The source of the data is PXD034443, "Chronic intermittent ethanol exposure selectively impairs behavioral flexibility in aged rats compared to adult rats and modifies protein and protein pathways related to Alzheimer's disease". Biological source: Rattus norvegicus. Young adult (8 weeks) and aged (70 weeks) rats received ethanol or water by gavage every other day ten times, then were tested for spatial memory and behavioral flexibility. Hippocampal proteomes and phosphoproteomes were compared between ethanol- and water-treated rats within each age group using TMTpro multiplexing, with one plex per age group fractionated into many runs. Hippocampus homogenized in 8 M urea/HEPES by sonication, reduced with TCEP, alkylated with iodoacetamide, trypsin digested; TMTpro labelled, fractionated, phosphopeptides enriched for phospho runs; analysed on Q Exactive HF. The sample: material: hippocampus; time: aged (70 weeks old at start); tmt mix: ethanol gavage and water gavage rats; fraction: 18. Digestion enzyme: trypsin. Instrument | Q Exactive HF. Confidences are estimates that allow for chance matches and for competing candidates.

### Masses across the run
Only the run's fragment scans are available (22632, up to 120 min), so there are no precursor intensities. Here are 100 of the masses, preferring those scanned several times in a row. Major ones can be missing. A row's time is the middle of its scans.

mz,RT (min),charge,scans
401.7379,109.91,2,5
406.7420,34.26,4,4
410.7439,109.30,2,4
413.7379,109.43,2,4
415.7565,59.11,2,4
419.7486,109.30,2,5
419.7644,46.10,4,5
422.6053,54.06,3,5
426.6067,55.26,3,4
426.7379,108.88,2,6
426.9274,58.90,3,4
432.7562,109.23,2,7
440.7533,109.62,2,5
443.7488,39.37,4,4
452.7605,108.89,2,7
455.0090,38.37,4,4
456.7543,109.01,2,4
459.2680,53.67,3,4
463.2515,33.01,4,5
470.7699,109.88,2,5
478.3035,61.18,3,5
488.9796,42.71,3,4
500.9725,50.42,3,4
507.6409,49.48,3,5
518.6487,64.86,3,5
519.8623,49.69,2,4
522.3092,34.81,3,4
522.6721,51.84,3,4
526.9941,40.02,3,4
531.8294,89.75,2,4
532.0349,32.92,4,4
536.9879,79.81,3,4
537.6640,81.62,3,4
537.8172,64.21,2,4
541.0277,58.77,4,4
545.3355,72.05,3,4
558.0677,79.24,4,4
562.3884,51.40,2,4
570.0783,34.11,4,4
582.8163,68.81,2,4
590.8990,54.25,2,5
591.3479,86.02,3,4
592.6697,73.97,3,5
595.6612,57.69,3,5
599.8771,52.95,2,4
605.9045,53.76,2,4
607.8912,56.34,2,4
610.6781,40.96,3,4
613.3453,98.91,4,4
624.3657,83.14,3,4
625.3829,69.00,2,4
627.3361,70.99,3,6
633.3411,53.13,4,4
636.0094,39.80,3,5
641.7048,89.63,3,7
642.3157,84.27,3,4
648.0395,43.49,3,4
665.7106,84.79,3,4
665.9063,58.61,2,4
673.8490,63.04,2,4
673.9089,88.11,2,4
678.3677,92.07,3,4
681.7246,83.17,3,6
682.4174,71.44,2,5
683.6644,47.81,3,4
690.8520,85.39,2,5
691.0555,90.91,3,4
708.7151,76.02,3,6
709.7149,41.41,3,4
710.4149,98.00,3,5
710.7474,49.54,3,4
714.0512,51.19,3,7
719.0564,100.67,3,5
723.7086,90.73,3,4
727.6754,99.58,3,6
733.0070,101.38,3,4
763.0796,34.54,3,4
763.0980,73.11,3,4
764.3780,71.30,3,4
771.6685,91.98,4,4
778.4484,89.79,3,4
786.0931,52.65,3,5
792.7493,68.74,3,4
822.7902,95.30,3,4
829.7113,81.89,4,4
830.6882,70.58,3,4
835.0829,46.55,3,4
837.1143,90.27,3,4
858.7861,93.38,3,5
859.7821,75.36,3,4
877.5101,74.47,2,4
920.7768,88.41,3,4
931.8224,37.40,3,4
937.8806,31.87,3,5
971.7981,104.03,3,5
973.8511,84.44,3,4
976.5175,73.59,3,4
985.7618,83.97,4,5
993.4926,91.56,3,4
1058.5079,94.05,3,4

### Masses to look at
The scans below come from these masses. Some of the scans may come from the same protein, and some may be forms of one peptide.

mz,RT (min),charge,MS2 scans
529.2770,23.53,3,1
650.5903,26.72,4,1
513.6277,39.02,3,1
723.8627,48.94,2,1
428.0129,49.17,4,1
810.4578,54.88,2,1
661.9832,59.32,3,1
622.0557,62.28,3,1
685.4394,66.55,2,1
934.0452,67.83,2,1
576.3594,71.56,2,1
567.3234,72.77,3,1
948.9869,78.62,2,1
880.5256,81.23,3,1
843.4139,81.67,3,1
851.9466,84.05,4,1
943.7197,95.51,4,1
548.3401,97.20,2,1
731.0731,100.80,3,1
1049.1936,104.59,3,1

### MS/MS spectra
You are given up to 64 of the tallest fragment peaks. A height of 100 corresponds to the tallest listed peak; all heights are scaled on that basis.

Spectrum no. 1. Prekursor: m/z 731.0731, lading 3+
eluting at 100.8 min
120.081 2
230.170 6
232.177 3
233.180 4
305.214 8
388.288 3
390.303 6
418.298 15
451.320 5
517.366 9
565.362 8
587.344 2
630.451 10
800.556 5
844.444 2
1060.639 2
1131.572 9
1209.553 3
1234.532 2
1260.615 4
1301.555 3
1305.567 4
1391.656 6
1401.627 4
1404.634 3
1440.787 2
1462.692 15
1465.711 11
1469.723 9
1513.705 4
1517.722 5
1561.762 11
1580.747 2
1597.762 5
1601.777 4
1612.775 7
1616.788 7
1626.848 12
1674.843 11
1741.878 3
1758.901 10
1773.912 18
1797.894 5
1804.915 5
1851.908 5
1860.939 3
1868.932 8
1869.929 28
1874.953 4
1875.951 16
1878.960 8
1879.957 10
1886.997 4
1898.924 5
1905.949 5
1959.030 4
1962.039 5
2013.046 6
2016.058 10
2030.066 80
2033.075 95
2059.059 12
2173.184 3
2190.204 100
Hits: not identified

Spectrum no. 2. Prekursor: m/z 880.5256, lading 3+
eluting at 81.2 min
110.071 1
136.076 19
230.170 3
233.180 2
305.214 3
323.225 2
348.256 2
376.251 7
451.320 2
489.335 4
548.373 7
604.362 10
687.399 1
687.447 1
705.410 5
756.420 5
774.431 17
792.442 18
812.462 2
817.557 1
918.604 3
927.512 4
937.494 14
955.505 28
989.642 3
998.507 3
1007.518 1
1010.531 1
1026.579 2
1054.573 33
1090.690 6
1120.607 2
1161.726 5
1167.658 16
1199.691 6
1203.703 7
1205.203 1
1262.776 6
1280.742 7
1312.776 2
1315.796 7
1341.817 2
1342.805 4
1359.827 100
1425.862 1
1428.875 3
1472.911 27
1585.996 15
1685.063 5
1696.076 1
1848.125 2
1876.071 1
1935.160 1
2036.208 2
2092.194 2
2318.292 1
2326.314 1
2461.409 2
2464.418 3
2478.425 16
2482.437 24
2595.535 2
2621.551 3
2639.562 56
Hits:
1. [TMTpro]-ALDTSYVILPTATATLRPK[TMTpro] (99%)
Peak annotations:
451.320 y1
548.373 y2
817.557 y4
918.604 y5
989.642 y6
1090.690 y7
1161.726 y8
1262.776 y9
1359.827 y10
1472.911 y11
1585.996 y12
1685.063 y13
1848.125 y14
1935.160 y15
2036.208 y16
376.251 b1
489.335 b2
604.362 b3
705.410 b4
792.442 b5
955.505 b6
1054.573 b7
1167.658 b8
1280.742 b9
2092.194 b17
687.447 y3-NH3
1341.817 y10-H2O
1342.805 y10-NH3
687.399 b4-H2O
774.431 b5-H2O
937.494 b6-H2O
348.256 a1
927.512 a6
1026.579 a7
2639.562 prec
136.076 imm Y
305.214 whole tag

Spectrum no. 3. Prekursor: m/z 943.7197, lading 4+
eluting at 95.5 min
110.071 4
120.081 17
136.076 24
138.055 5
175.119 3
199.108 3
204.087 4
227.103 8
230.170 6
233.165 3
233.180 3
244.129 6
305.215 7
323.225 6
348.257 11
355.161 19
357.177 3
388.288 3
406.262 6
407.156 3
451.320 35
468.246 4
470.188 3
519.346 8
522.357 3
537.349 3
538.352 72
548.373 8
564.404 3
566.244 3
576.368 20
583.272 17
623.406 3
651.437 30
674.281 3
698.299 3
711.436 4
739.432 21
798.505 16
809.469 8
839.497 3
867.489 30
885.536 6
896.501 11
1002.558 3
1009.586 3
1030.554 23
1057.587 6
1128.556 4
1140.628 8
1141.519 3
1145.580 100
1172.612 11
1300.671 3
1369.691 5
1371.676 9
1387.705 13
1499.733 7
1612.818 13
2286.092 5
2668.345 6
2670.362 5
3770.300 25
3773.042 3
Hits:
1. [TMTpro]-TLGYQYDPEQLDLAENMVSQN[Deamidated]DGSFISK[TMTpro] (98%)
Peak annotations:
451.320 y1
538.352 y2
651.437 y3
798.505 y4
885.536 y5
1057.587 y7
1172.612 y8
1300.671 y9
1387.705 y10
406.262 b1
519.346 b2
576.368 b3
739.432 b4
867.489 b5
1030.554 b6
1145.580 b7
1371.676 b9
1499.733 b10
1612.818 b11
2286.092 b17
1369.691 y10-H2O
1128.556 b7-NH3
548.373 a3
711.436 a4
839.497 a5
1002.558 a6
199.108 int(PE-CO)
227.103 int(PE)
355.161 int(PEQ)
357.177 int(QLD)
407.156 int(QYD)
468.246 int(PEQL)
470.188 int(DPEQ)
583.272 int(PEQLD)
120.081 imm F
136.076 imm Y
305.215 whole tag

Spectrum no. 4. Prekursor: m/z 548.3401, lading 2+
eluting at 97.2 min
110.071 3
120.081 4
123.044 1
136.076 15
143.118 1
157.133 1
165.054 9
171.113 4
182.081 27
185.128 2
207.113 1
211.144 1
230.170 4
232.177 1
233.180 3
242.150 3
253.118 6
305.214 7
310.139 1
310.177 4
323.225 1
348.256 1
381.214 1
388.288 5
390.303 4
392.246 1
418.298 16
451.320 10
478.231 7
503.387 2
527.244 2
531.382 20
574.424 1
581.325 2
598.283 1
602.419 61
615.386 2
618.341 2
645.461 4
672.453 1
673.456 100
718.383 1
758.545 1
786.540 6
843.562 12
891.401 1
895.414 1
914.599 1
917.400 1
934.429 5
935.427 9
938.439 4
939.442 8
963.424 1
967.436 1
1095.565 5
Hits:
1. [TMTpro]-LIAALGAY (50%)
2. [TMTpro]-ILAAIGAY (50%)
Peak annotations, assuming the first:
182.081 y1
253.118 y2
310.139 y3
418.298 b1
531.382 b2
602.419 b3
673.456 b4
786.540 b5
843.562 b6
914.599 b7
390.303 a1
503.387 a2
574.424 a3
645.461 a4
758.545 a5
143.118 int(LG-CO)
157.133 int(IA-CO)
171.113 int(LG)
185.128 int(IA)
242.150 int(ALG)
136.076 imm Y
305.214 whole tag

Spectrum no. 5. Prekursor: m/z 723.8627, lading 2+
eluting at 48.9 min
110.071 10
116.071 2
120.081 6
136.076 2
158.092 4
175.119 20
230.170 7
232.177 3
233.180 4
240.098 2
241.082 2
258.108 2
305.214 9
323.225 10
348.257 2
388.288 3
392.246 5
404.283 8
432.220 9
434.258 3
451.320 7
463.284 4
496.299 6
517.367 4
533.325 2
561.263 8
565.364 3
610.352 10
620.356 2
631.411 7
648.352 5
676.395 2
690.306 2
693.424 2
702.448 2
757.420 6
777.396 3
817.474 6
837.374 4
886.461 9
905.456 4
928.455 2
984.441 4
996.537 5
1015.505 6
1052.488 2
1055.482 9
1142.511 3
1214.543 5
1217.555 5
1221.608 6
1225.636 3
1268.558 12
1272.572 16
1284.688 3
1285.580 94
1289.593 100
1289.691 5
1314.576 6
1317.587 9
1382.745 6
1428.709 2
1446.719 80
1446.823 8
Hits:
1. [TMTpro]-SAFFEEQER (99%)
Peak annotations:
175.119 y1
432.220 y3
561.263 y4
690.306 y5
837.374 y6
984.441 y7
1055.482 y8
392.246 b1
463.284 b2
610.352 b3
757.420 b4
886.461 b5
1015.505 b6
158.092 y1-NH3
1446.719 prec
120.081 imm F
305.214 whole tag

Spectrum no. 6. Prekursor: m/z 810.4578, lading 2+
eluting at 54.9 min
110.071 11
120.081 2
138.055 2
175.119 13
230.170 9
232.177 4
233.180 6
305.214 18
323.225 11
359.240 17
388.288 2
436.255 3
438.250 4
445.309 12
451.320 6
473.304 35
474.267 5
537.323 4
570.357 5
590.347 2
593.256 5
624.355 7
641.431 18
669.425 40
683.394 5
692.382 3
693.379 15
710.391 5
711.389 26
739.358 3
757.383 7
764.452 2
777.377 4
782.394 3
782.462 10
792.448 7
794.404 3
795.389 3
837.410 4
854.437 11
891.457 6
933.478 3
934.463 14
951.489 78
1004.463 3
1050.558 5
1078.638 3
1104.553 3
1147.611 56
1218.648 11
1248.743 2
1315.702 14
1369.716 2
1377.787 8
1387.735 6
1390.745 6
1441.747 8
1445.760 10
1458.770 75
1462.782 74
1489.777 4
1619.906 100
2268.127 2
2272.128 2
Hits:
1. [TMTpro]-PAPVPPPGEDALR (99%)
Peak annotations:
175.119 y1
359.240 y3
474.267 y4
757.383 y7
854.437 y8
951.489 y9
1050.558 y10
1147.611 y11
1218.648 y12
473.304 b2
570.357 b3
669.425 b4
837.410 y8-NH3
933.478 y9-H2O
934.463 y9-NH3
445.309 a2
641.431 a4
1619.906 prec
593.256 int(PPPGED)
305.214 whole tag

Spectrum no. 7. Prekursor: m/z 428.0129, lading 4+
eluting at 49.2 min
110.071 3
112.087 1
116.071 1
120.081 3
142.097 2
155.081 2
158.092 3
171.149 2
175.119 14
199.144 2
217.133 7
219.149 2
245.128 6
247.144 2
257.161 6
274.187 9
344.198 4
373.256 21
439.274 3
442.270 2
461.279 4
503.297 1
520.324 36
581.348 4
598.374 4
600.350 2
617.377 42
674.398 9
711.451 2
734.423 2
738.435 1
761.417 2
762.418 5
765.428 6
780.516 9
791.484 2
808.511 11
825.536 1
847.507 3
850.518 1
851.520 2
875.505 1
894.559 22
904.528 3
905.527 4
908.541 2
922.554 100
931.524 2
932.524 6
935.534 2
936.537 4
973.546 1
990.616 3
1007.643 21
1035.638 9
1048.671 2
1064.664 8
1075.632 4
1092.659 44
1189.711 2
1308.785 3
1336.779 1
Hits:
1. [TMTpro]-HRPLNLGPFVVR (99%)
Peak annotations:
175.119 y1
274.187 y2
373.256 y3
520.324 y4
617.377 y5
674.398 y6
442.270 b1
598.374 b2
808.511 b4
922.554 b5
1035.638 b6
1092.659 b7
1189.711 b8
1336.779 b9
158.092 y1-NH3
257.161 y2-NH3
503.297 y4-NH3
600.350 y5-NH3
581.348 b2-NH3
791.484 b4-NH3
905.527 b5-NH3
1075.632 b7-NH3
780.516 a4
894.559 a5
1007.643 a6
1064.664 a7
1308.785 a9
155.081 int(GP)
171.149 int(VV-CO)
199.144 int(VV)
217.133 int(PF-CO)
219.149 int(FV-CO)
245.128 int(PF)
247.144 int(FV)
344.198 int(PFV)
110.071 imm H
112.087 imm R-NH3
120.081 imm F

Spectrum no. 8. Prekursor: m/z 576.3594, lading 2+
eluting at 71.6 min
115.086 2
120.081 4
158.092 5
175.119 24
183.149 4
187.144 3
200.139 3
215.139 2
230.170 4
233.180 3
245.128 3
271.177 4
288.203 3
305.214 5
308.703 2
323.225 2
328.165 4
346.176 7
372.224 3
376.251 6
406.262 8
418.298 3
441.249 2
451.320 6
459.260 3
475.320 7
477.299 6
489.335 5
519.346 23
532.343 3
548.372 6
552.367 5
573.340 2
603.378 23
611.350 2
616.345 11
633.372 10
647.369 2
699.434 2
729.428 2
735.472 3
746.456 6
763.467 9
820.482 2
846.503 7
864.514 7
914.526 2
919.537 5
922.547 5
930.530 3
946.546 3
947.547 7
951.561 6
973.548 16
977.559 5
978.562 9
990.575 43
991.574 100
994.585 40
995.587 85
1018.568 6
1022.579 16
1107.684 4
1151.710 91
Hits:
1. [TMTpro]-TLPFTLR (95%)
Peak annotations:
175.119 y1
288.203 y2
633.372 y5
746.456 y6
406.262 b1
519.346 b2
763.467 b4
864.514 b5
158.092 y1-NH3
271.177 y2-NH3
372.224 y3-NH3
616.345 y5-NH3
729.428 y6-NH3
846.503 b5-H2O
735.472 a4
1151.710 prec
120.081 imm F
305.214 whole tag

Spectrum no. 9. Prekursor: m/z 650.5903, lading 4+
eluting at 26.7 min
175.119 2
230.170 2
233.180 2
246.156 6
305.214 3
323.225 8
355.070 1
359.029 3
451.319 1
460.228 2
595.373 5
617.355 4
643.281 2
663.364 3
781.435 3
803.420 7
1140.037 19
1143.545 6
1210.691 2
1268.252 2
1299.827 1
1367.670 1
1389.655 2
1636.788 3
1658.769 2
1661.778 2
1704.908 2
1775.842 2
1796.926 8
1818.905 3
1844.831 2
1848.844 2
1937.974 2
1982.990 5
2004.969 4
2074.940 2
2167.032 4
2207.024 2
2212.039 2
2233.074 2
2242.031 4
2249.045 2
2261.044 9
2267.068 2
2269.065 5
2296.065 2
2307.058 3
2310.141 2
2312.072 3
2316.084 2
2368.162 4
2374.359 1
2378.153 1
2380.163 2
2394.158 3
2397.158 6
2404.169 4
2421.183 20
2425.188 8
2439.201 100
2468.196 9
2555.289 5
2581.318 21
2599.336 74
Hits:
1. [TMTpro]-TAADK[TMTpro]DRGEEDADGSK[TMTpro] + a sodium ion in place of a proton (+21.982 Da) (site open) (40%)
Peak annotations:
451.319 y1
595.373 y3
781.435 y5
1389.655 y10
663.364 b4
1210.691 b6
1818.905 b11
2004.969 b13
2599.336 prec
305.214 whole tag

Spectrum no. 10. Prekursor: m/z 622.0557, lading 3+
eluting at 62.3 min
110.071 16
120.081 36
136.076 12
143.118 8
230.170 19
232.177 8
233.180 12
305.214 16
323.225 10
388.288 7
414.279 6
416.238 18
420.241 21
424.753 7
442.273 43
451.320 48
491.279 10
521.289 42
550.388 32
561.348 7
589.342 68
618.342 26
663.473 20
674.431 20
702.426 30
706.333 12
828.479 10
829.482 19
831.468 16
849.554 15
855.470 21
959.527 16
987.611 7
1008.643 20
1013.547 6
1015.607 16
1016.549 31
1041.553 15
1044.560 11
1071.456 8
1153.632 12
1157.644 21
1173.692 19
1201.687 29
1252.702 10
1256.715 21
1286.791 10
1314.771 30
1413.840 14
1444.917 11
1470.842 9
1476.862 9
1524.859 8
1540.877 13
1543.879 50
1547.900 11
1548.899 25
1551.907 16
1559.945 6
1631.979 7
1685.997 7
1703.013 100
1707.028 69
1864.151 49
Hits:
1. [TMTpro]-DK[TMTpro]YWLVK[TMTpro] (99%)
Peak annotations:
451.320 y1
550.388 y2
663.473 y3
849.554 y4
1444.917 y6
420.241 b1
1015.607 b3
1201.687 b4
1314.771 b5
1413.840 b6
987.611 a3
1173.692 a4
1864.151 prec
136.076 imm Y
305.214 whole tag

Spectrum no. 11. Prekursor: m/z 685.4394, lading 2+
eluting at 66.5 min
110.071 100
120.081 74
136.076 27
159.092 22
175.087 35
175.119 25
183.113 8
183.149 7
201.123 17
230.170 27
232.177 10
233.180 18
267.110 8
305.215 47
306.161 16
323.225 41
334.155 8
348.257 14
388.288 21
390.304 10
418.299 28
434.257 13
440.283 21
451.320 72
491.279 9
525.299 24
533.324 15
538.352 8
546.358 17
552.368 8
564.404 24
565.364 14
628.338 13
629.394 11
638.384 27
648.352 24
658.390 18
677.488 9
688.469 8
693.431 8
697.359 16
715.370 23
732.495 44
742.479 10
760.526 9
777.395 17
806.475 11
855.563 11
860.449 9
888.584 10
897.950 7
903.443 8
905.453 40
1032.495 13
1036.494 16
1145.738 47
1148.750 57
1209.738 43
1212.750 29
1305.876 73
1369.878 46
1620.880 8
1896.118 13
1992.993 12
Hits:
1. [TMTpro]-GYIPALK[TMTpro] (40%)
Peak annotations:
451.320 y1
564.404 y2
732.495 y4
525.299 b2
638.384 b3
806.475 b5
1369.878 prec
136.076 imm Y
305.215 whole tag

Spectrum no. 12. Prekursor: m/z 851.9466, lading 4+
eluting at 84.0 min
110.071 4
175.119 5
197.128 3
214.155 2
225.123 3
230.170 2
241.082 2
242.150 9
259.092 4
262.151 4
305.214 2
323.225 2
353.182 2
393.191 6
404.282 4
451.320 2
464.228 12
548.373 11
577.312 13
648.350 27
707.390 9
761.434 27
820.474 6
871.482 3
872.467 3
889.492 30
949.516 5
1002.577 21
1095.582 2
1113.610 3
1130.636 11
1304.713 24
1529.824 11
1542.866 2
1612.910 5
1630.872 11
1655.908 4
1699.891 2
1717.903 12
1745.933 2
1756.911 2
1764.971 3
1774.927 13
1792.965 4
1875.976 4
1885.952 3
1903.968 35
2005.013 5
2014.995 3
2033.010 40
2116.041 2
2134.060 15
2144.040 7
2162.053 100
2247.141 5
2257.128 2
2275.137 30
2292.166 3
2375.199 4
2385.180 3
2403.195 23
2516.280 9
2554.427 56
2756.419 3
Hits:
1. [TMTpro]-VSSELEQARPQTSGEEELQLQLALAMSR (99%)
Peak annotations:
175.119 y1
262.151 y2
393.191 y3
464.228 y4
577.312 y5
648.350 y6
761.434 y7
889.492 y8
1002.577 y9
1130.636 y10
404.282 b1
707.390 b4
820.474 b5
949.516 b6
1304.713 b9
1529.824 b11
1630.872 b12
1717.903 b13
1774.927 b14
1903.968 b15
2033.010 b16
2162.053 b17
2275.137 b18
2403.195 b19
2516.280 b20
871.482 y8-H2O
872.467 y8-NH3
1113.610 y10-NH3
1699.891 b13-H2O
1756.911 b14-H2O
1885.952 b15-H2O
2014.995 b16-H2O
2144.040 b17-H2O
2385.180 b19-H2O
1875.976 a15
2005.013 a16
2134.060 a17
2247.141 a18
2375.199 a19
214.155 int(LQ-CO)
241.082 int(EE-H2O)
242.150 int(LQ)
259.092 int(EE)
305.214 whole tag

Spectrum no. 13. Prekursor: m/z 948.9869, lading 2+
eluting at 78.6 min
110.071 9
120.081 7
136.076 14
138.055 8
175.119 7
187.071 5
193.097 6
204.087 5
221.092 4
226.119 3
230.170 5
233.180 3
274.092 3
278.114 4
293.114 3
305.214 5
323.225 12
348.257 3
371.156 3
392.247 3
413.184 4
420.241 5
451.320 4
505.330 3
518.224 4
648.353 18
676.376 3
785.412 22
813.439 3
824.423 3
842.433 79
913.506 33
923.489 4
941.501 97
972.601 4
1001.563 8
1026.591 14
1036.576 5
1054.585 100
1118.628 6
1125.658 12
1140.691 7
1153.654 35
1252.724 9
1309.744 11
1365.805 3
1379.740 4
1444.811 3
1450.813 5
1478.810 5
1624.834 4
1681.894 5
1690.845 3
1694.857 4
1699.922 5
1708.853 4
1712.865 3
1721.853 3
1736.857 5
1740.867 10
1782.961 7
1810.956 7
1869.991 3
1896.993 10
Hits:
1. [TMTpro]-DLDHGVLVVGYGYEG (99%)
Peak annotations:
420.241 b1
648.353 b3
785.412 b4
842.433 b5
941.501 b6
1054.585 b7
1153.654 b8
1252.724 b9
1309.744 b10
187.071 y2-H2O
824.423 b5-H2O
923.489 b6-H2O
1036.576 b7-H2O
392.247 a1
505.330 a2
913.506 a6
1026.591 a7
1125.658 a8
193.097 int(GY-CO)
221.092 int(GY)
278.114 int(GYG)
293.114 int(YE)
110.071 imm H
136.076 imm Y
305.214 whole tag

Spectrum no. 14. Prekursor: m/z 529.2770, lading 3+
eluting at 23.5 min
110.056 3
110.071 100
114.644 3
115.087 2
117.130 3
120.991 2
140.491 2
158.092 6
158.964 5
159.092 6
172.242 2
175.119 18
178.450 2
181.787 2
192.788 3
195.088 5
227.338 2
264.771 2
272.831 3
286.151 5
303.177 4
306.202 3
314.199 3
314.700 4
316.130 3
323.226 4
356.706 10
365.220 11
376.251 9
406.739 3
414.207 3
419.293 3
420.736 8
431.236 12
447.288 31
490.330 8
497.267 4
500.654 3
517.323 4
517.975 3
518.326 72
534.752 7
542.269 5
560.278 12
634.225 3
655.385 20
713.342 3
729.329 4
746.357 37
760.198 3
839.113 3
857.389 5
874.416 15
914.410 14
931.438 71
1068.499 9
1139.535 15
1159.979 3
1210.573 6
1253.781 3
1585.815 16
Hits:
1. [TMTpro]-AAAHGQWEQQR (99%)
Peak annotations:
175.119 y1
303.177 y2
431.236 y3
560.278 y4
746.357 y5
874.416 y6
931.438 y7
1068.499 y8
534.752 y8++
1139.535 y9
1210.573 y10
376.251 b1
447.288 b2
518.326 b3
655.385 b4
356.706 b5++
420.736 b6++
158.092 y1-NH3
286.151 y2-NH3
414.207 y3-NH3
542.269 y4-H2O
729.329 y5-NH3
857.389 y6-NH3
914.410 y7-NH3
419.293 a2
490.330 a3
1585.815 prec
195.088 int(HG)
316.130 int(WE)
110.071 imm H
159.092 imm W

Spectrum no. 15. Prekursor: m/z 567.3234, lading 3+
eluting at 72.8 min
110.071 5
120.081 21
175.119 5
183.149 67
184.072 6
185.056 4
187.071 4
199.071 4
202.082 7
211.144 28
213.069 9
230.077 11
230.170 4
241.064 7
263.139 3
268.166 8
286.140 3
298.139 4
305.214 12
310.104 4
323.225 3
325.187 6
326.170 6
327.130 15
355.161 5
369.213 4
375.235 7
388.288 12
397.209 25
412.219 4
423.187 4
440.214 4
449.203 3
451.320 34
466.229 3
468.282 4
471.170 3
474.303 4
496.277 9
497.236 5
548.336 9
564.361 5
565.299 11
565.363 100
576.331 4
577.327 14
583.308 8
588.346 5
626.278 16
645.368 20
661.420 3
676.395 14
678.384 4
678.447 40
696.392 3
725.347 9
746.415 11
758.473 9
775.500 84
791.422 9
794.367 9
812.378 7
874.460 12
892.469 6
Hits:
1. NDPIGEVSIPLNK[TMTpro] (99%)
Peak annotations:
451.320 y1
565.363 y2
678.447 y3
775.500 y4
230.077 b2
327.130 b3
440.214 b4
497.236 b5
626.278 b6
725.347 b7
812.378 b8
548.336 y2-NH3
661.420 y3-NH3
758.473 y4-NH3
310.104 b3-NH3
423.187 b4-NH3
794.367 b8-H2O
202.082 a2
412.219 a4
183.149 int(PI-CO)
187.071 int(GE)
211.144 int(PI)
268.166 int(PIG)
286.140 int(GEV)
325.187 int(PLN)
326.170 int(DPI)
397.209 int(PIGE)
496.277 int(PIGEV)
583.308 int(PIGEVS)
305.214 whole tag

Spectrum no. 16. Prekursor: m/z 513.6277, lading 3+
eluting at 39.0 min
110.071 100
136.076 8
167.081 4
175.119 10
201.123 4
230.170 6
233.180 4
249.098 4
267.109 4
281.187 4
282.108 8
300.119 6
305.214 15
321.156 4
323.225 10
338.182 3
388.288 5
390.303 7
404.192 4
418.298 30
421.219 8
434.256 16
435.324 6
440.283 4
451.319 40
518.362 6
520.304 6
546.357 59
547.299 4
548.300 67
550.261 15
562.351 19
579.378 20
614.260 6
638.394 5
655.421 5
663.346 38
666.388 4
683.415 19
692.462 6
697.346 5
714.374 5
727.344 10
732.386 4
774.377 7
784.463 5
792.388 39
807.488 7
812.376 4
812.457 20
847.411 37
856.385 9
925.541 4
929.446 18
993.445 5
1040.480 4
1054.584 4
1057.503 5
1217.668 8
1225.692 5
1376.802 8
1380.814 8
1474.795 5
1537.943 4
Hits:
1. [TMTpro]-ENPSDLQK[TMTpro] (99%)
Peak annotations:
451.319 y1
579.378 y2
692.462 y3
807.488 y4
434.256 b1
548.300 b2
732.386 b4
847.411 b5
562.351 y2-NH3
714.374 b4-H2O
520.304 a2
282.108 int(PSD-H2O)
300.119 int(PSD)
305.214 whole tag

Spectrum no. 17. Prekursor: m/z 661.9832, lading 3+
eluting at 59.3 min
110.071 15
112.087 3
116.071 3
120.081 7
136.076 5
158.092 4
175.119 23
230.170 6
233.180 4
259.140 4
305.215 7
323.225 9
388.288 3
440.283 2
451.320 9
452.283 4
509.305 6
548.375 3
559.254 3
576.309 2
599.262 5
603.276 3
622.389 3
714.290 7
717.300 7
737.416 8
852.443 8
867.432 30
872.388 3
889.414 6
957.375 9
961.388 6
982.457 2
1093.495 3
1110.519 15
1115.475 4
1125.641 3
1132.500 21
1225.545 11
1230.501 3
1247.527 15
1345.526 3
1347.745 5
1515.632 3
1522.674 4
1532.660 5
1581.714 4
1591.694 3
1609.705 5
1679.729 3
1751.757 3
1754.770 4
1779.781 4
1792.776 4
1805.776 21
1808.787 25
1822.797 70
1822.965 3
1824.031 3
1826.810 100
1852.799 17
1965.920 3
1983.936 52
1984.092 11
Hits:
1. [TMTpro]-FGIDDQDYQNSVTR plus a sodium ion in place of a proton (+21.982 Da), site not determined (90%)
Peak annotations:
175.119 y1
576.309 y5
867.432 y7
1132.500 y9
1247.527 y10
1532.660 y13
452.283 b1
509.305 b2
622.389 b3
737.416 b4
852.443 b5
1522.674 b10
1609.705 b11
158.092 y1-NH3
259.140 y2-NH3
1115.475 y9-NH3
1230.501 y10-NH3
1345.526 y11-NH3
1515.632 y13-NH3
1591.694 b11-H2O
1581.714 a11
1983.936 prec
112.087 imm R-NH3
120.081 imm F
136.076 imm Y
305.215 whole tag

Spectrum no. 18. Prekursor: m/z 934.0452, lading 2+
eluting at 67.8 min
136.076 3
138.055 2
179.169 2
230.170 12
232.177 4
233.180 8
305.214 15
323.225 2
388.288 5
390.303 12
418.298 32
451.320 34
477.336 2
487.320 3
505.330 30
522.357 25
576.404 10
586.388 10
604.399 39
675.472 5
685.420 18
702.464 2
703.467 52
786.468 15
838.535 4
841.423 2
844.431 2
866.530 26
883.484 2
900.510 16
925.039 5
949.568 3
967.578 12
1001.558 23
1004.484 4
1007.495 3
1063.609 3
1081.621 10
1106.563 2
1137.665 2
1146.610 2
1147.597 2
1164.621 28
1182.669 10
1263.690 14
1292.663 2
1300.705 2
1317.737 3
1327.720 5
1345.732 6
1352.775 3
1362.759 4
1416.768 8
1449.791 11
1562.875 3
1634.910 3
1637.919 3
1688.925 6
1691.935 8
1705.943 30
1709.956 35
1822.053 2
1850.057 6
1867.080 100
Hits:
1. [TMTpro]-LSVVYTNTYAK[TMTpro] (99%)
Peak annotations:
451.320 y1
522.357 y2
685.420 y3
786.468 y4
900.510 y5
1001.558 y6
1164.621 y7
1263.690 y8
1362.759 y9
1449.791 y10
418.298 b1
505.330 b2
604.399 b3
703.467 b4
866.530 b5
967.578 b6
1081.621 b7
1182.669 b8
1345.732 b9
1416.768 b10
883.484 y5-NH3
1146.610 y7-H2O
1147.597 y7-NH3
487.320 b2-H2O
586.388 b3-H2O
949.568 b6-H2O
1063.609 b7-H2O
1327.720 b9-H2O
390.303 a1
477.336 a2
576.404 a3
675.472 a4
838.535 a5
1317.737 a9
925.039 prec-H2O++
1867.080 prec
136.076 imm Y
305.214 whole tag

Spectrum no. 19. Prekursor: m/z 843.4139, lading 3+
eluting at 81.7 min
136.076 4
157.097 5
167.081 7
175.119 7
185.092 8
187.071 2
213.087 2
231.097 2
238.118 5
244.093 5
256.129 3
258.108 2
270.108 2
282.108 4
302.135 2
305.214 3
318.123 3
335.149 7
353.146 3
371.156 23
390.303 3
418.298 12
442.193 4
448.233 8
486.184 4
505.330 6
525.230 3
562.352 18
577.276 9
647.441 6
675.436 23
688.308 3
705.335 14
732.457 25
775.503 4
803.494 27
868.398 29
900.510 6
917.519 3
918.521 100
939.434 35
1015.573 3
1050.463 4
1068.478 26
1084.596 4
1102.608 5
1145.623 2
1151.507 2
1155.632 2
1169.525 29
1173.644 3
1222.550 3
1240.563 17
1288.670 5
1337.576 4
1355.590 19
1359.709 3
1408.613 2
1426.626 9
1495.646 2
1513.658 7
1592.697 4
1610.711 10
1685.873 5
Hits:
1. [TMTpro]-LSGLGADPSADATEAYQELC[Carbamidomethyl]R (99%)
Peak annotations:
175.119 y1
335.149 y2
448.233 y3
577.276 y4
705.335 y5
868.398 y6
939.434 y7
1068.478 y8
1169.525 y9
1240.563 y10
1355.590 y11
1426.626 y12
1513.658 y13
1610.711 y14
418.298 b1
505.330 b2
562.352 b3
675.436 b4
732.457 b5
803.494 b6
918.521 b7
1015.573 b8
1102.608 b9
1173.644 b10
1288.670 b11
1359.709 b12
318.123 y2-NH3
688.308 y5-NH3
1050.463 y8-H2O
1151.507 y9-H2O
1222.550 y10-H2O
1337.576 y11-H2O
1408.613 y12-H2O
1495.646 y13-H2O
1592.697 y14-H2O
900.510 b7-H2O
1084.596 b9-H2O
1155.632 b10-H2O
390.303 a1
647.441 a4
775.503 a6
157.097 int(PS-CO)
167.081 int(PS-H2O)
185.092 int(PS)
187.071 int(AD)
213.087 int(DP)
231.097 int(TE)
238.118 int(PSA-H2O)
244.093 int(GAD)
256.129 int(PSA)
258.108 int(QE)
302.135 int(ATE)
371.156 int(ADPS)
442.193 int(PSADA)
136.076 imm Y
305.214 whole tag

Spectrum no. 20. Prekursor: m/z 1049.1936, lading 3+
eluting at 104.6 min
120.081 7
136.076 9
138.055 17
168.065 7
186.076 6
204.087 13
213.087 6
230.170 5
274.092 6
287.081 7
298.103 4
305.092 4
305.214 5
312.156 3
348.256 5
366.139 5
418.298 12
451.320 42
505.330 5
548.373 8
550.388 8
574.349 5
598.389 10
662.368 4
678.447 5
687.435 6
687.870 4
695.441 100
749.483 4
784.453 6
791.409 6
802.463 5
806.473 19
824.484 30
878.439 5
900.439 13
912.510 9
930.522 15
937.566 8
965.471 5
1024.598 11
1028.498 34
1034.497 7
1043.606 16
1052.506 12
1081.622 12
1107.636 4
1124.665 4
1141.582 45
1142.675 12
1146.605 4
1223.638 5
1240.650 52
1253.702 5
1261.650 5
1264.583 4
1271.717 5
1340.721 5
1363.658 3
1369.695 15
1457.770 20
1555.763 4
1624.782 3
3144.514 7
Hits:
1. [TMTpro]-ISS[Phospho]LDQLVEGESYVC[Carbamidomethyl]GSIEPFK[TMTpro] (95%)
Peak annotations:
451.320 y1
598.389 y2
695.441 y3
824.484 y4
937.566 y5
1024.598 y6
1081.622 y7
1340.721 y9
418.298 b1
505.330 b2
900.439 b5
1028.498 b6
1141.582 b7
1240.650 b8
1369.695 b9
1555.763 b11
806.473 y4-H2O
574.349 b3-H3PO4
687.435 b4-H3PO4
802.463 b5-H3PO4
930.522 b6-H3PO4
1043.606 b7-H3PO4
1142.675 b8-H3PO4
1271.717 b9-H3PO4
1457.770 b11-H3PO4
1624.782 b12-H2O
287.081 int(C[Carbamidomethyl]GS-H2O)
305.092 int(C[Carbamidomethyl]GS)
120.081 imm F
136.076 imm Y
305.214 whole tag

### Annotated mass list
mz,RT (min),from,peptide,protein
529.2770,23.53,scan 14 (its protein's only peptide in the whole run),[TMTpro]-AAAHGQWEQQR,Ccdc177 (rests on one peptide)
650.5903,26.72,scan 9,[TMTpro]-TAADK[TMTpro]DRGEEDADGSK[TMTpro] + a sodium ion in place of a proton (+21.982 Da) (site open) (only a guess),"Eif4g1, if the peptide is right"
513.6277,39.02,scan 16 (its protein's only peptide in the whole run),[TMTpro]-ENPSDLQK[TMTpro],Mia3 (rests on one peptide)
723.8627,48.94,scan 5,[TMTpro]-SAFFEEQER,Ston2
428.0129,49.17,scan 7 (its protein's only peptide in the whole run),[TMTpro]-HRPLNLGPFVVR,Mrpl1 (rests on one peptide)
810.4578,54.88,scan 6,[TMTpro]-PAPVPPPGEDALR,Syt7 (or a close relative)
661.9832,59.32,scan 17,[TMTpro]-FGIDDQDYQNSVTR with a sodium ion in place of a proton (+21.982 Da); the site is not settled,Pip4k2b
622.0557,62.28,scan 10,[TMTpro]-DK[TMTpro]YWLVK[TMTpro],Ctsl
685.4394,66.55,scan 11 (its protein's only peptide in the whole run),[TMTpro]-GYIPALK[TMTpro] (only a guess),"Pxmp4, if the peptide is right (rests on one peptide)"
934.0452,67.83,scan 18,[TMTpro]-LSVVYTNTYAK[TMTpro],Adam22
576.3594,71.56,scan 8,[TMTpro]-TLPFTLR,Ston2
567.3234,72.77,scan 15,NDPIGEVSIPLNK[TMTpro],Syt7 (or a close relative)
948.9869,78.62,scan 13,[TMTpro]-DLDHGVLVVGYGYEG,Ctsl
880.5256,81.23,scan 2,[TMTpro]-ALDTSYVILPTATATLRPK[TMTpro],Adgrb1
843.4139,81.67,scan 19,[TMTpro]-LSGLGADPSADATEAYQELC[Carbamidomethyl]R,Ptprn2
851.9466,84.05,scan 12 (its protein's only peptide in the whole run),[TMTpro]-VSSELEQARPQTSGEEELQLQLALAMSR,Epn2 (rests on one peptide)
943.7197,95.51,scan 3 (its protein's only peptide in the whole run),[TMTpro]-TLGYQYDPEQLDLAENMVSQN[Deamidated]DGSFISK[TMTpro],Nectin1 (rests on one peptide)
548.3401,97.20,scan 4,[TMTpro]-LIAALGAY (I or L uncertain),Ptprn2 (or a close relative)
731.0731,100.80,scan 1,unknown,-
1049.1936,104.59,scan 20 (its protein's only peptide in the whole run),[TMTpro]-ISS[Phospho]LDQLVEGESYVC[Carbamidomethyl]GSIEPFK[TMTpro],Dclk1 (rests on one peptide)

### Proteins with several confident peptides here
- Scans 4 and 19: 2 peptides of Receptor-type tyrosine-protein phosphatase N2 (Ptprn2, Q63475). These scans cover residues 238-245 and 640-660 of its 1004 residues. 1 of the peptides could also come from a close relative.
- Scans 5 and 8: 2 peptides of Stonin-2 (Ston2, D4AB66). These scans cover residues 329-337 and 682-688 of its 895 residues.
- Scans 6 and 15: 2 peptides of Isoform 2 of Synaptotagmin-7 (Syt7, Q62747-2). These scans cover residues 144-156 and 516-528 of its 687 residues. Each could also come from a close relative.
- Scans 10 and 13: 2 peptides of Procathepsin L (Ctsl, P07154). These scans cover residues 273-287 and 293-299 of its 334 residues.